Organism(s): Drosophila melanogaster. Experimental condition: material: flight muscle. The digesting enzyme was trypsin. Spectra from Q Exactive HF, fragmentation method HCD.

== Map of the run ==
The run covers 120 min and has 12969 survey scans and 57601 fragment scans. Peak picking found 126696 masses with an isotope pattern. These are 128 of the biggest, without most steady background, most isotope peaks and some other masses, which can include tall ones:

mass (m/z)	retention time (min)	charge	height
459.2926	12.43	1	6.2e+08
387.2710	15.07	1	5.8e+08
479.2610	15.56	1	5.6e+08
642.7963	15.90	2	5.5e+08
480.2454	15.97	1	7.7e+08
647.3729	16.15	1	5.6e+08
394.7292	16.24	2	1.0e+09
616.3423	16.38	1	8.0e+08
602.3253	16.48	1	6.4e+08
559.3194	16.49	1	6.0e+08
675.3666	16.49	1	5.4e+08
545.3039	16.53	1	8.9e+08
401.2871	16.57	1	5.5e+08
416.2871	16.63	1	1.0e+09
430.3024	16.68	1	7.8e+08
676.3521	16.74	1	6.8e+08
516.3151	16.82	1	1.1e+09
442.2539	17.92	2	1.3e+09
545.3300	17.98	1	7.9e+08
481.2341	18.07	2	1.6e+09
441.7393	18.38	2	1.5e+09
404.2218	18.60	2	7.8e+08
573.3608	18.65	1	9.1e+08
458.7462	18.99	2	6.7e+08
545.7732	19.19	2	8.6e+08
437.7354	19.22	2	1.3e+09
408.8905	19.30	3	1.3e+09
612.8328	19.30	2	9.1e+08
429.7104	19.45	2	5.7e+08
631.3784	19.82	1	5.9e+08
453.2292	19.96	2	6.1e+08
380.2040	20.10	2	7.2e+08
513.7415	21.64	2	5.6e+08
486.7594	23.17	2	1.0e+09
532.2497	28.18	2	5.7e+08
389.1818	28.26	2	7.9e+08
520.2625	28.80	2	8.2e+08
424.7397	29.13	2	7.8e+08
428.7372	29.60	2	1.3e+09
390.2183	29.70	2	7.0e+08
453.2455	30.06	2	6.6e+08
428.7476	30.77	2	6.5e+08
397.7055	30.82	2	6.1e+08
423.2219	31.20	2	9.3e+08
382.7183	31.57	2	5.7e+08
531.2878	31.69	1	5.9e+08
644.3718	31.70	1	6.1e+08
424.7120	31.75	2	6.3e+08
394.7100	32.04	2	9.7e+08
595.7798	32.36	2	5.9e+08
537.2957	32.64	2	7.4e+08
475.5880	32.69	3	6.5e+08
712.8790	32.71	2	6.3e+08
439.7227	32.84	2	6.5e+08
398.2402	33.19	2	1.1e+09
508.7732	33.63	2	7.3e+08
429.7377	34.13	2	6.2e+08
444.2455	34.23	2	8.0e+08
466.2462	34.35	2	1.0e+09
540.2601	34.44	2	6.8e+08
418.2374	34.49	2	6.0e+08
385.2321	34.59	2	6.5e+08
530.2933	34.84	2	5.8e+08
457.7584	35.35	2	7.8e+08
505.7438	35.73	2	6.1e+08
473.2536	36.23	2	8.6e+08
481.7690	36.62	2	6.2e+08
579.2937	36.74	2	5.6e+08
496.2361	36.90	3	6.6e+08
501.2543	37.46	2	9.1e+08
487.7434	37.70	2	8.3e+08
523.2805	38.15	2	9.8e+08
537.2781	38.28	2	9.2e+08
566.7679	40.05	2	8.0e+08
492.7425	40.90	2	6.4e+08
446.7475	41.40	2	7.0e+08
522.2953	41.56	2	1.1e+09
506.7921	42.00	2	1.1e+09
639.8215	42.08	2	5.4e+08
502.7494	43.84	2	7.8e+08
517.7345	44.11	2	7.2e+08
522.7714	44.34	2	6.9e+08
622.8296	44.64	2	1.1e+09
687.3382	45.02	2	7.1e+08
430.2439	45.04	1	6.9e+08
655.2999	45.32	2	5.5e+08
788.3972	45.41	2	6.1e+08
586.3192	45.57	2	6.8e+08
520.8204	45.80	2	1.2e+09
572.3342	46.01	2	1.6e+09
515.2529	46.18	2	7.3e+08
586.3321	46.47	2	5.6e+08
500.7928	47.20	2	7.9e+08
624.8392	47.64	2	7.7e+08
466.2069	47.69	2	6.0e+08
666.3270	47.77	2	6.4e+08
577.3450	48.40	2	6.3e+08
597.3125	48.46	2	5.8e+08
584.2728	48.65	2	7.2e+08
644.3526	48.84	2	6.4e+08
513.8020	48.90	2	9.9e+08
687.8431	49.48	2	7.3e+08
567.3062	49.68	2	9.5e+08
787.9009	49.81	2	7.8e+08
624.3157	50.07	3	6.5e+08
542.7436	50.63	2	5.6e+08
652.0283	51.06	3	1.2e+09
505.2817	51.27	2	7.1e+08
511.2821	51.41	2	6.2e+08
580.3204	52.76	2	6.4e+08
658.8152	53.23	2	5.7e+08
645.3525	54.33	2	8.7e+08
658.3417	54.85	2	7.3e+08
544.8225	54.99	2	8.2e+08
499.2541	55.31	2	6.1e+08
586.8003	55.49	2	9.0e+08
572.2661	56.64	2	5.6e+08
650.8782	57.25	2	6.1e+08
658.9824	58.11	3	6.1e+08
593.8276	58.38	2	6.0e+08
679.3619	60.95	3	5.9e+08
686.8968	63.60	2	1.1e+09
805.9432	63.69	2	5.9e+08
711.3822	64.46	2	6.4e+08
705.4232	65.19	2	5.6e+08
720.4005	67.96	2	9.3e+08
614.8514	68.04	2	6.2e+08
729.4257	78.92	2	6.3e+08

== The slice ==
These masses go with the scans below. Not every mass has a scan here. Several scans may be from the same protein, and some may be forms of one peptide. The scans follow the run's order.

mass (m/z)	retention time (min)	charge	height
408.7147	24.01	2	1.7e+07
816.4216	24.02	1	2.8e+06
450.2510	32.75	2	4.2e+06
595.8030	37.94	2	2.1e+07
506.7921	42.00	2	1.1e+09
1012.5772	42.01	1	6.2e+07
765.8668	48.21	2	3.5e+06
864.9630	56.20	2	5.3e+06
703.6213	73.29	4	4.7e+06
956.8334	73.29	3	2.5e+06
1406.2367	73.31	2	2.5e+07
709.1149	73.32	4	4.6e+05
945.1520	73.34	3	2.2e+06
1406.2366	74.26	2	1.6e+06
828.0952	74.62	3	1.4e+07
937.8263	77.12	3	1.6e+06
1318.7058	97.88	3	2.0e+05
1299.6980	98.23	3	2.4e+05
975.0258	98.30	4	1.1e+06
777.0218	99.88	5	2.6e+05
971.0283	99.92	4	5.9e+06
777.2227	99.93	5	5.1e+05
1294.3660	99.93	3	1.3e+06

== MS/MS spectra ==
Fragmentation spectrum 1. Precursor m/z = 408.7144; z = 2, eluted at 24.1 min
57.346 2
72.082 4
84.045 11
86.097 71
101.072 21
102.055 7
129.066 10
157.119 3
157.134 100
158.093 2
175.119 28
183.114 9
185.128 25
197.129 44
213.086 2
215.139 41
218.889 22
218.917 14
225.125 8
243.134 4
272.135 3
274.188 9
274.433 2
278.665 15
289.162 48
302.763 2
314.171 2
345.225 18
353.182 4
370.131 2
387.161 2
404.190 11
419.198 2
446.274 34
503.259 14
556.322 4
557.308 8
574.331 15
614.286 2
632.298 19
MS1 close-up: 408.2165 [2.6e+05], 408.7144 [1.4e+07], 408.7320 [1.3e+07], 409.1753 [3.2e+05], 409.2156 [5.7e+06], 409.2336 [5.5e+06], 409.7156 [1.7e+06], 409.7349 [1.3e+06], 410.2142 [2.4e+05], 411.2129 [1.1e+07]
Candidate: ALEVDNR, probability 0.99
Peak identities: 157.134 is a2, 86.097 is imm L/I, 289.162 is y2, 215.139 is internal LE-CO, 175.119 is y1, 185.128 is b2, 632.298 is y5, 503.259 is y4, 84.045 is imm E-H2O, 404.190 is y3, 225.125 is internal LE-H2O, 102.055 is imm E, 72.082 is imm V, 243.134 is internal LE, 272.135 is y2-NH3, 158.093 is y1-NH3, 387.161 is y3-NH3, 614.286 is y5-H2O, 314.171 is b3

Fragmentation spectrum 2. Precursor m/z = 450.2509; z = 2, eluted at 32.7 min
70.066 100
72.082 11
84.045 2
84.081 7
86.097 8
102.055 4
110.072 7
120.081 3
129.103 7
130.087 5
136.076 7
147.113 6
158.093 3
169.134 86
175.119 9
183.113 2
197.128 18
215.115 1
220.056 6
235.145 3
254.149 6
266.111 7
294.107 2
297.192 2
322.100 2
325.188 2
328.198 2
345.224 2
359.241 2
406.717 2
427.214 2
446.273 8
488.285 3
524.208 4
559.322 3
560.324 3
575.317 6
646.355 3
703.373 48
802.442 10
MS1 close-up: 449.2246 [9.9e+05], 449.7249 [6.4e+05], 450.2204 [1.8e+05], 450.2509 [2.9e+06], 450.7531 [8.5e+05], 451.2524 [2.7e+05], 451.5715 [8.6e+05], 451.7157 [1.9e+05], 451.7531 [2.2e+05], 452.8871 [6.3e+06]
Candidate: PVGAETLGR, probability 0.99
Peak identities: 70.066 is imm P, 169.134 is a2, 703.373 is y7, 197.128 is b2, 72.082 is imm V, 802.442 is y8, 175.119 is y1, 446.273 is y4, 86.097 is imm L/I, 254.149 is b3, 575.317 is y5, 102.055 is imm E, 646.355 is y6, 158.093 is y1-NH3, 328.198 is y3-NH3, 297.192 is a4, 325.188 is b4, 84.045 is imm E-H2O, 345.224 is y3, 215.115 is y2-NH3

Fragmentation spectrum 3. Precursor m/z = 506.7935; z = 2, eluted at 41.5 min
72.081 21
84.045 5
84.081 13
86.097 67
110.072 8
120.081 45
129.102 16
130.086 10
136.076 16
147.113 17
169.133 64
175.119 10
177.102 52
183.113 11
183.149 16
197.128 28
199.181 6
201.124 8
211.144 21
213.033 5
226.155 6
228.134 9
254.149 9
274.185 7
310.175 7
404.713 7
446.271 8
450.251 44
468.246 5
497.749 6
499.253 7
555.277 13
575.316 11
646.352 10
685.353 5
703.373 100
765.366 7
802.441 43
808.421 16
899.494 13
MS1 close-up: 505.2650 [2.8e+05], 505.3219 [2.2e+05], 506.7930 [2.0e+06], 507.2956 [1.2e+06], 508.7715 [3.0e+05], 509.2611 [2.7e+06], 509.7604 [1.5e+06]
Relative to scan 2, the neutral mass is about 113.09 Da heavier. Shared peaks include that scan's y1, y4, y5, y6, y7 and y8.
Candidate: IPVGAETLGR, probability 0.99
Peak identities: 703.373 is y7, 86.097 is imm L/I, 169.133 is internal PV-CO, 450.251 is y9(2+), 802.441 is y8, 197.128 is internal PV, 72.081 is imm V, 211.144 is b2, 183.149 is a2, 555.277 is internal PVGAET, 899.494 is y9, 575.316 is y5, 175.119 is y1, 646.352 is y6, 254.149 is internal PVG, 228.134 is internal VGA, 446.271 is y4, 84.045 is imm E-H2O

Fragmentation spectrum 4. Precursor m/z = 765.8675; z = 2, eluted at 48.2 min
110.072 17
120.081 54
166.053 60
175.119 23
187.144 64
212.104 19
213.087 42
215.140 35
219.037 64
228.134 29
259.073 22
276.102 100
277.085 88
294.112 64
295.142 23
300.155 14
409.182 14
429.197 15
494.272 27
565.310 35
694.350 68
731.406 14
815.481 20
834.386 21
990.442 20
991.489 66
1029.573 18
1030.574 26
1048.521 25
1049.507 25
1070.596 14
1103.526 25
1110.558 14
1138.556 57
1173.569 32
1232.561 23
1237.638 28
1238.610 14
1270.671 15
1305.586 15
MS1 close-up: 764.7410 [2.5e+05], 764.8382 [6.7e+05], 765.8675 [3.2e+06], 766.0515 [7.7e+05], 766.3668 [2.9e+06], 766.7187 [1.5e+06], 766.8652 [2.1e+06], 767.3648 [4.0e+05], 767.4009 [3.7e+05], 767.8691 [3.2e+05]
Candidate: TAAIHAEAPEFVQM[Oxidation], probability 0.99
Peak identities: 276.102 is y2-H2O, 277.085 is y2-NH3, 694.350 is b7, 991.489 is b10, 294.112 is y2, 166.053 is y1, 1138.556 is b11, 120.081 is imm F, 565.310 is b6, 228.134 is internal VQ, 494.272 is b5, 110.072 is imm H, 409.182 is internal HAEA, 1110.558 is a11

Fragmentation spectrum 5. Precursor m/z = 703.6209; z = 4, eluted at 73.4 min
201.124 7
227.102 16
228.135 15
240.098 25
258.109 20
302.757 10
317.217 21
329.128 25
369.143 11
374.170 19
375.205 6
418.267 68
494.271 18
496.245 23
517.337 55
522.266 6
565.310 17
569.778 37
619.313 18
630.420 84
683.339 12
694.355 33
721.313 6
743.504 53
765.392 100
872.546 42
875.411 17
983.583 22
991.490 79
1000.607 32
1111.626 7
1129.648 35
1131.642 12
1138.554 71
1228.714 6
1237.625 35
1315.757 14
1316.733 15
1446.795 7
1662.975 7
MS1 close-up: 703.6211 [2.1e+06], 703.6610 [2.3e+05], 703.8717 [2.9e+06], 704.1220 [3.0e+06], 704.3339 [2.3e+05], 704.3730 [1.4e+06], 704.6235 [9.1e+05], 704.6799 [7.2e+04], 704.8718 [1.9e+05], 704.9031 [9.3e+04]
Compared with scan 4, the neutral mass is about 1280.73 Da heavier. Recurring here: scan 4's b5, b6, b7, b10 and b11. Moved by the same mass: that scan's y1 to 1446.795 (y13 here).
Candidate: TAAIHAEAPEFVQMSVEQEILVTGIK, probability 0.99
Peak identities: 765.392 is b8, 630.420 is y6, 991.490 is b10, 1138.554 is b11, 418.267 is y4, 517.337 is y5, 743.504 is y7, 872.546 is y8, 569.778 is b11(2+), 1237.625 is b12, 1129.648 is y10, 694.355 is b7, 1000.607 is y9, 240.098 is internal EQ-H2O, 496.245 is b10(2+), 983.583 is y9-NH3, 317.217 is y3, 258.109 is internal EQ, 374.170 is internal PEF, 619.313 is b12(2+), 494.271 is b5, 565.310 is b6, 227.102 is internal PE, 228.135 is internal VQ, 1315.757 is y12, 683.339 is b13(2+), 201.124 is y4-NH3(2+), 1111.626 is y10-H2O, 1446.795 is y13, 1228.714 is y11, 375.205 is internal FVQ

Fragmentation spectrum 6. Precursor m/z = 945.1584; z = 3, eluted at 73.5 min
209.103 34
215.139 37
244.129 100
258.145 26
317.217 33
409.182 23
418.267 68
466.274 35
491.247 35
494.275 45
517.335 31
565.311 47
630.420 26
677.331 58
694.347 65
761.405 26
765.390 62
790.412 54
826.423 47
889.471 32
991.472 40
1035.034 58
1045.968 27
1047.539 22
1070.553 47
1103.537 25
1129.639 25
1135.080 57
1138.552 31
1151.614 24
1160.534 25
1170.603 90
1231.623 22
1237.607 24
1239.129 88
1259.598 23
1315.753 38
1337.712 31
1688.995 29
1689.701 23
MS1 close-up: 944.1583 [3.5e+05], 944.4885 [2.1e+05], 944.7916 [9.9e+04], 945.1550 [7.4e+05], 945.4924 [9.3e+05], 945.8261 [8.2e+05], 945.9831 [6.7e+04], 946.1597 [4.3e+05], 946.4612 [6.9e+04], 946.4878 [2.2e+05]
Compared with scan 5, the neutral mass is about 22.00 Da heavier. Recurring here: that scan's b8, b10, b11, b12, y3, y4, y5 and y6.
Candidate: TAAIHAEAPEFVQMSVEQEILVTGIK plus a sodium ion in place of a proton (+21.982 Da), site not determined, probability 0.90
Peak identities: 244.129 is b3, 1170.603 is y21(2+), 1239.129 is y22(2+), 418.267 is y4, 694.347 is b7, 765.390 is b8, 1035.034 is y18(2+), 1135.080 is y20(2+), 790.412 is y14-NH3(2+), 565.311 is b6, 1070.553 is y19(2+), 494.275 is b5, 991.472 is b10, 466.274 is a5, 209.103 is internal HA, 317.217 is y3, 1138.552 is b11, 517.335 is y5, 1337.712 is y12, 1045.968 is b19(2+), 630.420 is y6, 258.145 is internal VTG, 1151.614 is y10, 1237.607 is b12, 409.182 is internal HAEA

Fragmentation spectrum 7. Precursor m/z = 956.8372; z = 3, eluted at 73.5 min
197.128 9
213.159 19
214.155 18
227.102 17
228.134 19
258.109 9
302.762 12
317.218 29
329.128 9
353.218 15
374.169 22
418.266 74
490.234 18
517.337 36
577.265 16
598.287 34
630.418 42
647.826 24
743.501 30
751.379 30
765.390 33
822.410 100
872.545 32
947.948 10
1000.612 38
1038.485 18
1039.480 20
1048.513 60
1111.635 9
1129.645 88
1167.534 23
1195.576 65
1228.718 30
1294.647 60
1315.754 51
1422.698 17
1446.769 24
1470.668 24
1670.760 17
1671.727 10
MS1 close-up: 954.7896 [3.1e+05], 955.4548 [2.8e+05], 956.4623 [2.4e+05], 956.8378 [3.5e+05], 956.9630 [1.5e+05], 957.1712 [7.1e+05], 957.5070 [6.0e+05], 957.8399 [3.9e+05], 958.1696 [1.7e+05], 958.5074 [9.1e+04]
Compared with scan 5, this peptide measures about 57.04 Da heavier. Recurring here: scan 5's y6, y7, y8, y9, y10, y11, y12 and y13. Moved by the same mass, divided by the ion's charge: scan 5's b7 to 751.379, b8 to 822.410, b10 to 1048.513, b11 to 1195.576, b11(2+) to 598.287.
Candidate: TAAIH[Carbamidomethyl]AEAPEFVQMSVEQEILVTGIK, probability 0.50 or TAAIHAE[Carbamidomethyl]APEFVQMSVEQEILVTGIK, probability 0.20
The doubt is over which residue is modified.
Peak identities (top candidate): 822.410 is b8, 1129.645 is y10, 418.266 is y4, 1195.576 is b11, 1048.513 is b10, 1294.647 is b12, 1315.754 is y12, 630.418 is y6, 1000.612 is y9, 517.337 is y5, 598.287 is b11(2+), 872.545 is y8, 743.501 is y7, 751.379 is b7, 1228.718 is y11, 317.218 is y3, 1446.769 is y13, 647.826 is b12(2+), 374.169 is internal PEF, 228.134 is internal VQ, 213.159 is internal LV, 227.102 is internal PE, 1422.698 is b13, 258.109 is internal EQ, 1111.635 is y10-H2O

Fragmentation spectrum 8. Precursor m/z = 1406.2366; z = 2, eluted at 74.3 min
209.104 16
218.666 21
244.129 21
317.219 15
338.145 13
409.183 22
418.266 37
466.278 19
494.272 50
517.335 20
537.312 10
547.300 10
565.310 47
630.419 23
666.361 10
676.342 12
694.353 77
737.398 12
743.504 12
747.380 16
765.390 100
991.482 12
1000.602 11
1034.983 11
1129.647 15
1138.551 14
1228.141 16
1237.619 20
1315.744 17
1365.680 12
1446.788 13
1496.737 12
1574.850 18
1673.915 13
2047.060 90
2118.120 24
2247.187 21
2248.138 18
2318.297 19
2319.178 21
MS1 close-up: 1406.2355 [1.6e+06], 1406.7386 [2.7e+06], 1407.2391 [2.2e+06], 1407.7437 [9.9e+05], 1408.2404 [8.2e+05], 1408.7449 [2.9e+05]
The same neutral mass as scan 5, at another charge. Shared peaks include that scan's y4, y5, y6, y7, y9, y10, y12 and y13.
Candidate: TAAIHAEAPEFVQMSVEQEILVTGIK, probability 0.99
Peak identities: 765.390 is b8, 694.353 is b7, 494.272 is b5, 565.310 is b6, 418.266 is y4, 2118.120 is y19, 630.419 is y6, 409.183 is internal HAEA, 244.129 is b3, 517.335 is y5, 1237.619 is b12, 466.278 is a5, 1574.850 is y14, 1315.744 is y12, 209.104 is internal HA, 747.380 is b8-H2O, 1228.141 is y22(2+), 317.219 is y3, 1129.647 is y10, 1138.551 is b11, 338.145 is internal HAE, 1673.915 is y15, 1446.788 is y13, 991.482 is b10, 737.398 is a8, 1365.680 is b13, 743.504 is y7, 676.342 is b7-H2O, 1034.983 is b19(2+), 1000.602 is y9, 666.361 is a7, 537.312 is a6, 547.300 is b6-H2O

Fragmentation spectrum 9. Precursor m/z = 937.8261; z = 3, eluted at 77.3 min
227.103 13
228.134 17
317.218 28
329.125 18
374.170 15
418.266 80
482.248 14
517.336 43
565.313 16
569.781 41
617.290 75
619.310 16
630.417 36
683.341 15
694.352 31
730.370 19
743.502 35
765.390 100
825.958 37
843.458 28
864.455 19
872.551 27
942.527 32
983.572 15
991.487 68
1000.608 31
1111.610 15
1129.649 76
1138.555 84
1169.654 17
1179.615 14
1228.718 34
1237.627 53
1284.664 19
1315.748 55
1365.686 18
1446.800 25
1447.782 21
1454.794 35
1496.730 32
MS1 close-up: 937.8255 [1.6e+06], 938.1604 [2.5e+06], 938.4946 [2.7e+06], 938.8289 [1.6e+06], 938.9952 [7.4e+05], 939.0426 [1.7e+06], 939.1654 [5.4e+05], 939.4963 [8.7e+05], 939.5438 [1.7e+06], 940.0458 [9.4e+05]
Same neutral mass as scan 5, in a different charge state, but 4 min later. The peaks in common include scan 5's y6, y7, y8, y9, y10, y11, y12 and y13.
Candidate: TAAIHAEAPEFVQMSVEQEILVTGIK, probability 0.99
Peak identities: 765.390 is b8, 1138.555 is b11, 418.266 is y4, 1129.649 is y10, 991.487 is b10, 1315.748 is y12, 1237.627 is b12, 517.336 is y5, 569.781 is b11(2+), 630.417 is y6, 743.502 is y7, 1228.718 is y11, 1496.730 is b14, 1000.608 is y9, 694.352 is b7, 317.218 is y3, 872.551 is y8, 1446.800 is y13, 1284.664 is y23(2+), 1365.686 is b13, 228.134 is internal VQ, 565.313 is b6, 619.310 is b12(2+), 683.341 is b13(2+), 374.170 is internal PEF, 983.572 is y9-NH3, 227.103 is internal PE

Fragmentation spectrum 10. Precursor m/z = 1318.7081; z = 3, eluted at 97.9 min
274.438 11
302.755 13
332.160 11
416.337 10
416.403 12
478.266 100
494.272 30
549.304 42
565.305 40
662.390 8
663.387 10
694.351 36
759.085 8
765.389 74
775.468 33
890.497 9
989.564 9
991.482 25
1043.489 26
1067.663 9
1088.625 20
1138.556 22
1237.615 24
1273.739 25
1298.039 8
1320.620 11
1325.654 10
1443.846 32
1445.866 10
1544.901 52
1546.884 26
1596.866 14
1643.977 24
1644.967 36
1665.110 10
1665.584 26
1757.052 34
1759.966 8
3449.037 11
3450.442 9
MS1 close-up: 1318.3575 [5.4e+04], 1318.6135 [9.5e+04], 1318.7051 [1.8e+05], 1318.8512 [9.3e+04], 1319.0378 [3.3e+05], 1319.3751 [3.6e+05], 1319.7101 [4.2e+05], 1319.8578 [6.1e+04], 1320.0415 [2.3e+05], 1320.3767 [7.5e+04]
Relative to scan 4, the neutral mass is about 2423.38 Da heavier. Shared peaks include that scan's b5, b6, b7, b10 and b11.
Candidate: TAAIHAEAPEFVQM[Oxidation]SVEQEILVTGIK[Carbamidomethyl]VVDLLAPYAK, probability 0.90
Peak identities: 478.266 is y4, 765.389 is b8, 1544.901 is y14, 549.304 is y5, 565.305 is b6, 694.351 is b7, 1644.967 is y15 isotope, 1757.052 is y16, 775.468 is y7, 1443.846 is y13, 494.272 is b5, 1273.739 is y11, 991.482 is b10, 1643.977 is y15, 1237.615 is b12, 1138.556 is b11, 1088.625 is y10, 332.160 is internal APY, 890.497 is y8, 989.564 is y9, 662.390 is y6

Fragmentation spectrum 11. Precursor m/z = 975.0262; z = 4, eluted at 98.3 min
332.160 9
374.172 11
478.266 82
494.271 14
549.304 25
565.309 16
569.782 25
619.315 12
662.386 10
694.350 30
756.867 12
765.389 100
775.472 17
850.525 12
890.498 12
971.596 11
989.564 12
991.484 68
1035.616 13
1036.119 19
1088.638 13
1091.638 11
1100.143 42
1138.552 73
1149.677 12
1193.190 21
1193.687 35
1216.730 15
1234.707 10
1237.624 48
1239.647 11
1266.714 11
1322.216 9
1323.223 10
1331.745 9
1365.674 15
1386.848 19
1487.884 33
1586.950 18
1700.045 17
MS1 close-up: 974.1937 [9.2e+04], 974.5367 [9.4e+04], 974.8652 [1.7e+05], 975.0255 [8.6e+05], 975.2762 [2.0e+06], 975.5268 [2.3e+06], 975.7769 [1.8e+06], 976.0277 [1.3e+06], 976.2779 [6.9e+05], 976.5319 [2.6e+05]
Against scan 10, this peptide measures about 57.03 Da lighter. Shared peaks include that scan's b12, y4, y5, y6, y7, y8, y9 and y10. Shifted by that mass: that scan's y11 to 1216.730, y13 to 1386.848, y14 to 1487.884, y15 to 1586.950, y16 to 1700.045.
Candidate: TAAIHAEAPEFVQM[Oxidation]SVEQEILVTGIKVVDLLAPYAK, probability 0.99
Peak identities: 765.389 is b8, 478.266 is y4, 1138.552 is b11, 991.484 is b10, 1237.624 is b12, 1100.143 is y20(2+), 1193.687 is y22(2+) isotope, 1487.884 is y14, 694.350 is b7, 549.304 is y5, 569.782 is b11(2+), 1193.190 is y22(2+), 1386.848 is y13, 1036.119 is y19(2+) isotope, 1586.950 is y15, 775.472 is y7, 1700.045 is y16, 565.309 is b6, 1365.674 is b13, 1216.730 is y11, 494.271 is b5, 1035.616 is y19(2+), 1088.638 is y10, 756.867 is b14(2+), 1149.677 is y21(2+), 619.315 is b12(2+), 890.498 is y8, 989.564 is y9, 850.525 is y16(2+), 1266.714 is y23(2+), 374.172 is internal PEF, 971.596 is y18(2+), 1091.638 is y20-NH3(2+), 662.386 is y6, 1234.707 is y23-CH4SO(2+), 332.160 is internal APY, 1322.216 is y24-NH3(2+)

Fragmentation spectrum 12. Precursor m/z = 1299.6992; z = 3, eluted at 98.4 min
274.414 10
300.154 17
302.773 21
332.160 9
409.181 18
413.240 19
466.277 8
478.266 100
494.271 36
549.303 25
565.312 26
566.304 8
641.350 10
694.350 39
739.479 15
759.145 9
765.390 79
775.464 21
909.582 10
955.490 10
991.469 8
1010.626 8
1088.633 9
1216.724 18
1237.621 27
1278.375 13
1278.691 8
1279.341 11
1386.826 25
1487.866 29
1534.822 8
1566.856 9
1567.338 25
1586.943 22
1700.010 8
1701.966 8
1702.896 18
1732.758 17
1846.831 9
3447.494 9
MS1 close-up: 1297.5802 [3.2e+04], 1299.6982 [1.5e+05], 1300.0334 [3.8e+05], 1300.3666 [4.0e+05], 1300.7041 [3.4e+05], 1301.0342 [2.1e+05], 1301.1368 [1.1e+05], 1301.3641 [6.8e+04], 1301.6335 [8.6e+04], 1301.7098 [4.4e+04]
The same neutral mass as scan 11, at another charge and at about the same time. The peaks in common include that scan's y5, y7, y10, y11, y13, y14, y15 and y16.
Candidate: TAAIHAEAPEFVQM[Oxidation]SVEQEILVTGIKVVDLLAPYAK, probability 0.90
Peak identities: 478.266 is y4, 765.390 is b8, 694.350 is b7, 494.271 is b5, 1487.866 is y14, 1237.621 is b12, 565.312 is b6, 549.303 is y5, 1386.826 is y13, 1586.943 is y15, 775.464 is y7, 413.240 is internal DLLA, 409.181 is internal HAEA, 1216.724 is y11, 1088.633 is y10, 332.160 is internal APY, 1566.856 is y28(2+), 466.277 is a5, 1700.010 is y16, 991.469 is b10

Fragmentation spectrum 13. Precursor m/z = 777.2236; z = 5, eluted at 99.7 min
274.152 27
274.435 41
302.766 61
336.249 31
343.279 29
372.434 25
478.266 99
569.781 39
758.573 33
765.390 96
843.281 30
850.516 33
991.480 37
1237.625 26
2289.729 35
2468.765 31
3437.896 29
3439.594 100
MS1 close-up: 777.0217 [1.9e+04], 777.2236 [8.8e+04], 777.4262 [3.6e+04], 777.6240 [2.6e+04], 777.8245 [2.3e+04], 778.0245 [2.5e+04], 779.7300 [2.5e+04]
Candidate: TAAIHAEAPEFVQMSVEQEILVTGIKVVDLLAPYAK isolated at M+1, probability 0.60
Peak identities: 478.266 is y4, 765.390 is b8, 569.781 is b11(2+), 991.480 is b10, 850.516 is y16(2+), 274.152 is b6-H2O(2+), 1237.625 is b12

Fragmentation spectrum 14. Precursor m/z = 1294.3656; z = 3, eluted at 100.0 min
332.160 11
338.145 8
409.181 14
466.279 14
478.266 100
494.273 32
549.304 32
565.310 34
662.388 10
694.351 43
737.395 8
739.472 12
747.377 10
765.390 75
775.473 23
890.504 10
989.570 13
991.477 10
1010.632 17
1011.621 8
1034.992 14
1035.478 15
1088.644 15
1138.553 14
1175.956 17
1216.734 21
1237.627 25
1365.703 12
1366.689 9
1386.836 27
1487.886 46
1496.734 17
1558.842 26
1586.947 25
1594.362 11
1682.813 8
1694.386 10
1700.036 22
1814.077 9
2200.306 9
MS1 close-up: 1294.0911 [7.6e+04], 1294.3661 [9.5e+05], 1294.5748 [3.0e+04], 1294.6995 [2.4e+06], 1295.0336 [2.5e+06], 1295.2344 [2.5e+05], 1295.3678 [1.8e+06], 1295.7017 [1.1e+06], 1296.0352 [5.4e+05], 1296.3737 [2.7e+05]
Compared with scan 11, this peptide measures about 16.00 Da lighter. Recurring here: scan 11's y8, y9, y10, y11, y13, y14, y15 and y16.
Candidate: TAAIHAEAPEFVQMSVEQEILVTGIKVVDLLAPYAK, probability 0.99
Peak identities: 478.266 is y4, 765.390 is b8, 1487.886 is y14, 694.351 is b7, 565.310 is b6, 494.273 is b5, 549.304 is y5, 1386.836 is y13, 1558.842 is y28(2+), 1586.947 is y15, 1237.627 is b12, 775.473 is y7, 1700.036 is y16, 1216.734 is y11, 1496.734 is b14, 1088.644 is y10, 409.181 is internal HAEA, 466.279 is a5, 1034.992 is b19(2+), 1138.553 is b11, 989.570 is y9, 332.160 is internal APY, 1594.362 is y29(2+), 747.377 is b8-H2O, 991.477 is b10, 662.388 is y6, 890.504 is y8, 1682.813 is b16, 737.395 is a8, 338.145 is internal HAE

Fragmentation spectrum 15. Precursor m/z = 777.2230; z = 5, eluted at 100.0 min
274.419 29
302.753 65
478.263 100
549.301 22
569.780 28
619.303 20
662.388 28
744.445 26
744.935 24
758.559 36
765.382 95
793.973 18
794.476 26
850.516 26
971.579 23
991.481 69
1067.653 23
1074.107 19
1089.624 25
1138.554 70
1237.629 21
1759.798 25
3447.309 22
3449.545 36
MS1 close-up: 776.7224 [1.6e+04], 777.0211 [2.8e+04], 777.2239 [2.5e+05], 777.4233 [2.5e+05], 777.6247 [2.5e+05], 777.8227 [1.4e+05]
Candidate: TAAIHAEAPEFVQMSVEQEILVTGIKVVDLLAPYAK isolated at M+1, probability 0.85
Peak identities: 478.263 is y4, 765.382 is b8, 1138.554 is b11, 991.481 is b10, 569.780 is b11(2+), 662.388 is y6, 850.516 is y16(2+), 794.476 is y15(2+) isotope, 744.445 is y14(2+), 971.579 is y18(2+), 549.301 is y5, 1237.629 is b12, 619.303 is b12(2+), 793.973 is y15(2+)

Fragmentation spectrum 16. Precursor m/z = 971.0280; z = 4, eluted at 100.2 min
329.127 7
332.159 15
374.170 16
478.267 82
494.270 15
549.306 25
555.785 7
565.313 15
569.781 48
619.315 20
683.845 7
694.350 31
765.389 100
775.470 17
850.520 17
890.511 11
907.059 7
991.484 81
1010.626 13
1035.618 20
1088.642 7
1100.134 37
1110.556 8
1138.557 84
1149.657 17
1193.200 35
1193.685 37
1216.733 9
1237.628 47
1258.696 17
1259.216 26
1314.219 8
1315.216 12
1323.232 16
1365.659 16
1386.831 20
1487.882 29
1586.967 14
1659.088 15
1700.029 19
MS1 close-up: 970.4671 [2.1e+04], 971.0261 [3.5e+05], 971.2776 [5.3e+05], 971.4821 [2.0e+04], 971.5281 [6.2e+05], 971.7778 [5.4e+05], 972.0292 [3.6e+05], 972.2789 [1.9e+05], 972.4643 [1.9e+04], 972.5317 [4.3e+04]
Same neutral mass as scan 14, at another charge and at about the same time. The peaks in common include that scan's y7, y8, y10, y11, y13, y14, y15 and y16.
Candidate: TAAIHAEAPEFVQMSVEQEILVTGIKVVDLLAPYAK, probability 0.99
Peak identities: 765.389 is b8, 1138.557 is b11, 478.267 is y4, 991.484 is b10, 569.781 is b11(2+), 1237.628 is b12, 1100.134 is y20(2+), 1193.200 is y22(2+), 694.350 is b7, 1487.882 is y14, 549.306 is y5, 1035.618 is y19(2+), 619.315 is b12(2+), 1386.831 is y13, 1700.029 is y16, 1149.657 is y21(2+), 850.520 is y16(2+), 775.470 is y7, 1258.696 is y23(2+), 374.170 is internal PEF, 1365.659 is b13, 332.159 is internal APY, 565.313 is b6, 494.270 is b5, 1586.967 is y15, 890.511 is y8, 1216.733 is y11, 1314.219 is y24-NH3(2+), 1110.556 is a11, 1088.642 is y10, 907.059 is y17(2+)

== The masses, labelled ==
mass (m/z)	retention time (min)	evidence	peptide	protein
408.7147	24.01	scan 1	ALEVDNR	ATPsynbeta
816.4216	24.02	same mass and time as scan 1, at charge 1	ALEVDNR	ATPsynbeta
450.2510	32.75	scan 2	PVGAETLGR	ATPsynbeta
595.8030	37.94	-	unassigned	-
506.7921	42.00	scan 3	IPVGAETLGR	ATPsynbeta
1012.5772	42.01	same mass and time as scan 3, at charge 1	IPVGAETLGR	ATPsynbeta
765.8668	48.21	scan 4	TAAIHAEAPEFVQM[Oxidation]	ATPsynbeta
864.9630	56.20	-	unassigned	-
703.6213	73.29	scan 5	TAAIHAEAPEFVQMSVEQEILVTGIK	ATPsynbeta
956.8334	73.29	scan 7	TAAIH[Carbamidomethyl]AEAPEFVQMSVEQEILVTGIK (uncertain)	ATPsynbeta, if the peptide is right
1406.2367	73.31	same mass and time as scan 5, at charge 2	TAAIHAEAPEFVQMSVEQEILVTGIK	ATPsynbeta
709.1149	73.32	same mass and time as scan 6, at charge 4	TAAIHAEAPEFVQMSVEQEILVTGIK with a sodium ion in place of a proton (+21.982 Da); the site is not settled	ATPsynbeta
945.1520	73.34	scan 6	TAAIHAEAPEFVQMSVEQEILVTGIK + a sodium ion in place of a proton (+21.982 Da) (site open)	ATPsynbeta
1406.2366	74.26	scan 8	TAAIHAEAPEFVQMSVEQEILVTGIK	ATPsynbeta
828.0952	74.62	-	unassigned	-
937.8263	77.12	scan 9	TAAIHAEAPEFVQMSVEQEILVTGIK	ATPsynbeta
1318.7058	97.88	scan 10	TAAIHAEAPEFVQM[Oxidation]SVEQEILVTGIK[Carbamidomethyl]VVDLLAPYAK	ATPsynbeta
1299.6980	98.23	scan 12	TAAIHAEAPEFVQM[Oxidation]SVEQEILVTGIKVVDLLAPYAK	ATPsynbeta
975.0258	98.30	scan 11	TAAIHAEAPEFVQM[Oxidation]SVEQEILVTGIKVVDLLAPYAK	ATPsynbeta
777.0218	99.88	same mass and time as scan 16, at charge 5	TAAIHAEAPEFVQMSVEQEILVTGIKVVDLLAPYAK	ATPsynbeta
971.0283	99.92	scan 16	TAAIHAEAPEFVQMSVEQEILVTGIKVVDLLAPYAK	ATPsynbeta
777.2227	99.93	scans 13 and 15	TAAIHAEAPEFVQMSVEQEILVTGIKVVDLLAPYAK isolated at M+1	ATPsynbeta
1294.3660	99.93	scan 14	TAAIHAEAPEFVQMSVEQEILVTGIKVVDLLAPYAK	ATPsynbeta

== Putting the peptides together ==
- Scans 1, 2, 3, 4, 5, 6, 8, 9, 10, 11, 12, 14, 15 and 16: 6 peptides of ATP synthase subunit beta, mitochondrial (ATPsynbeta, Q05825). These scans cover residues 62-68, 111-120 and 140-175 of its 505 residues. Scans 7 and 13 may belong here too.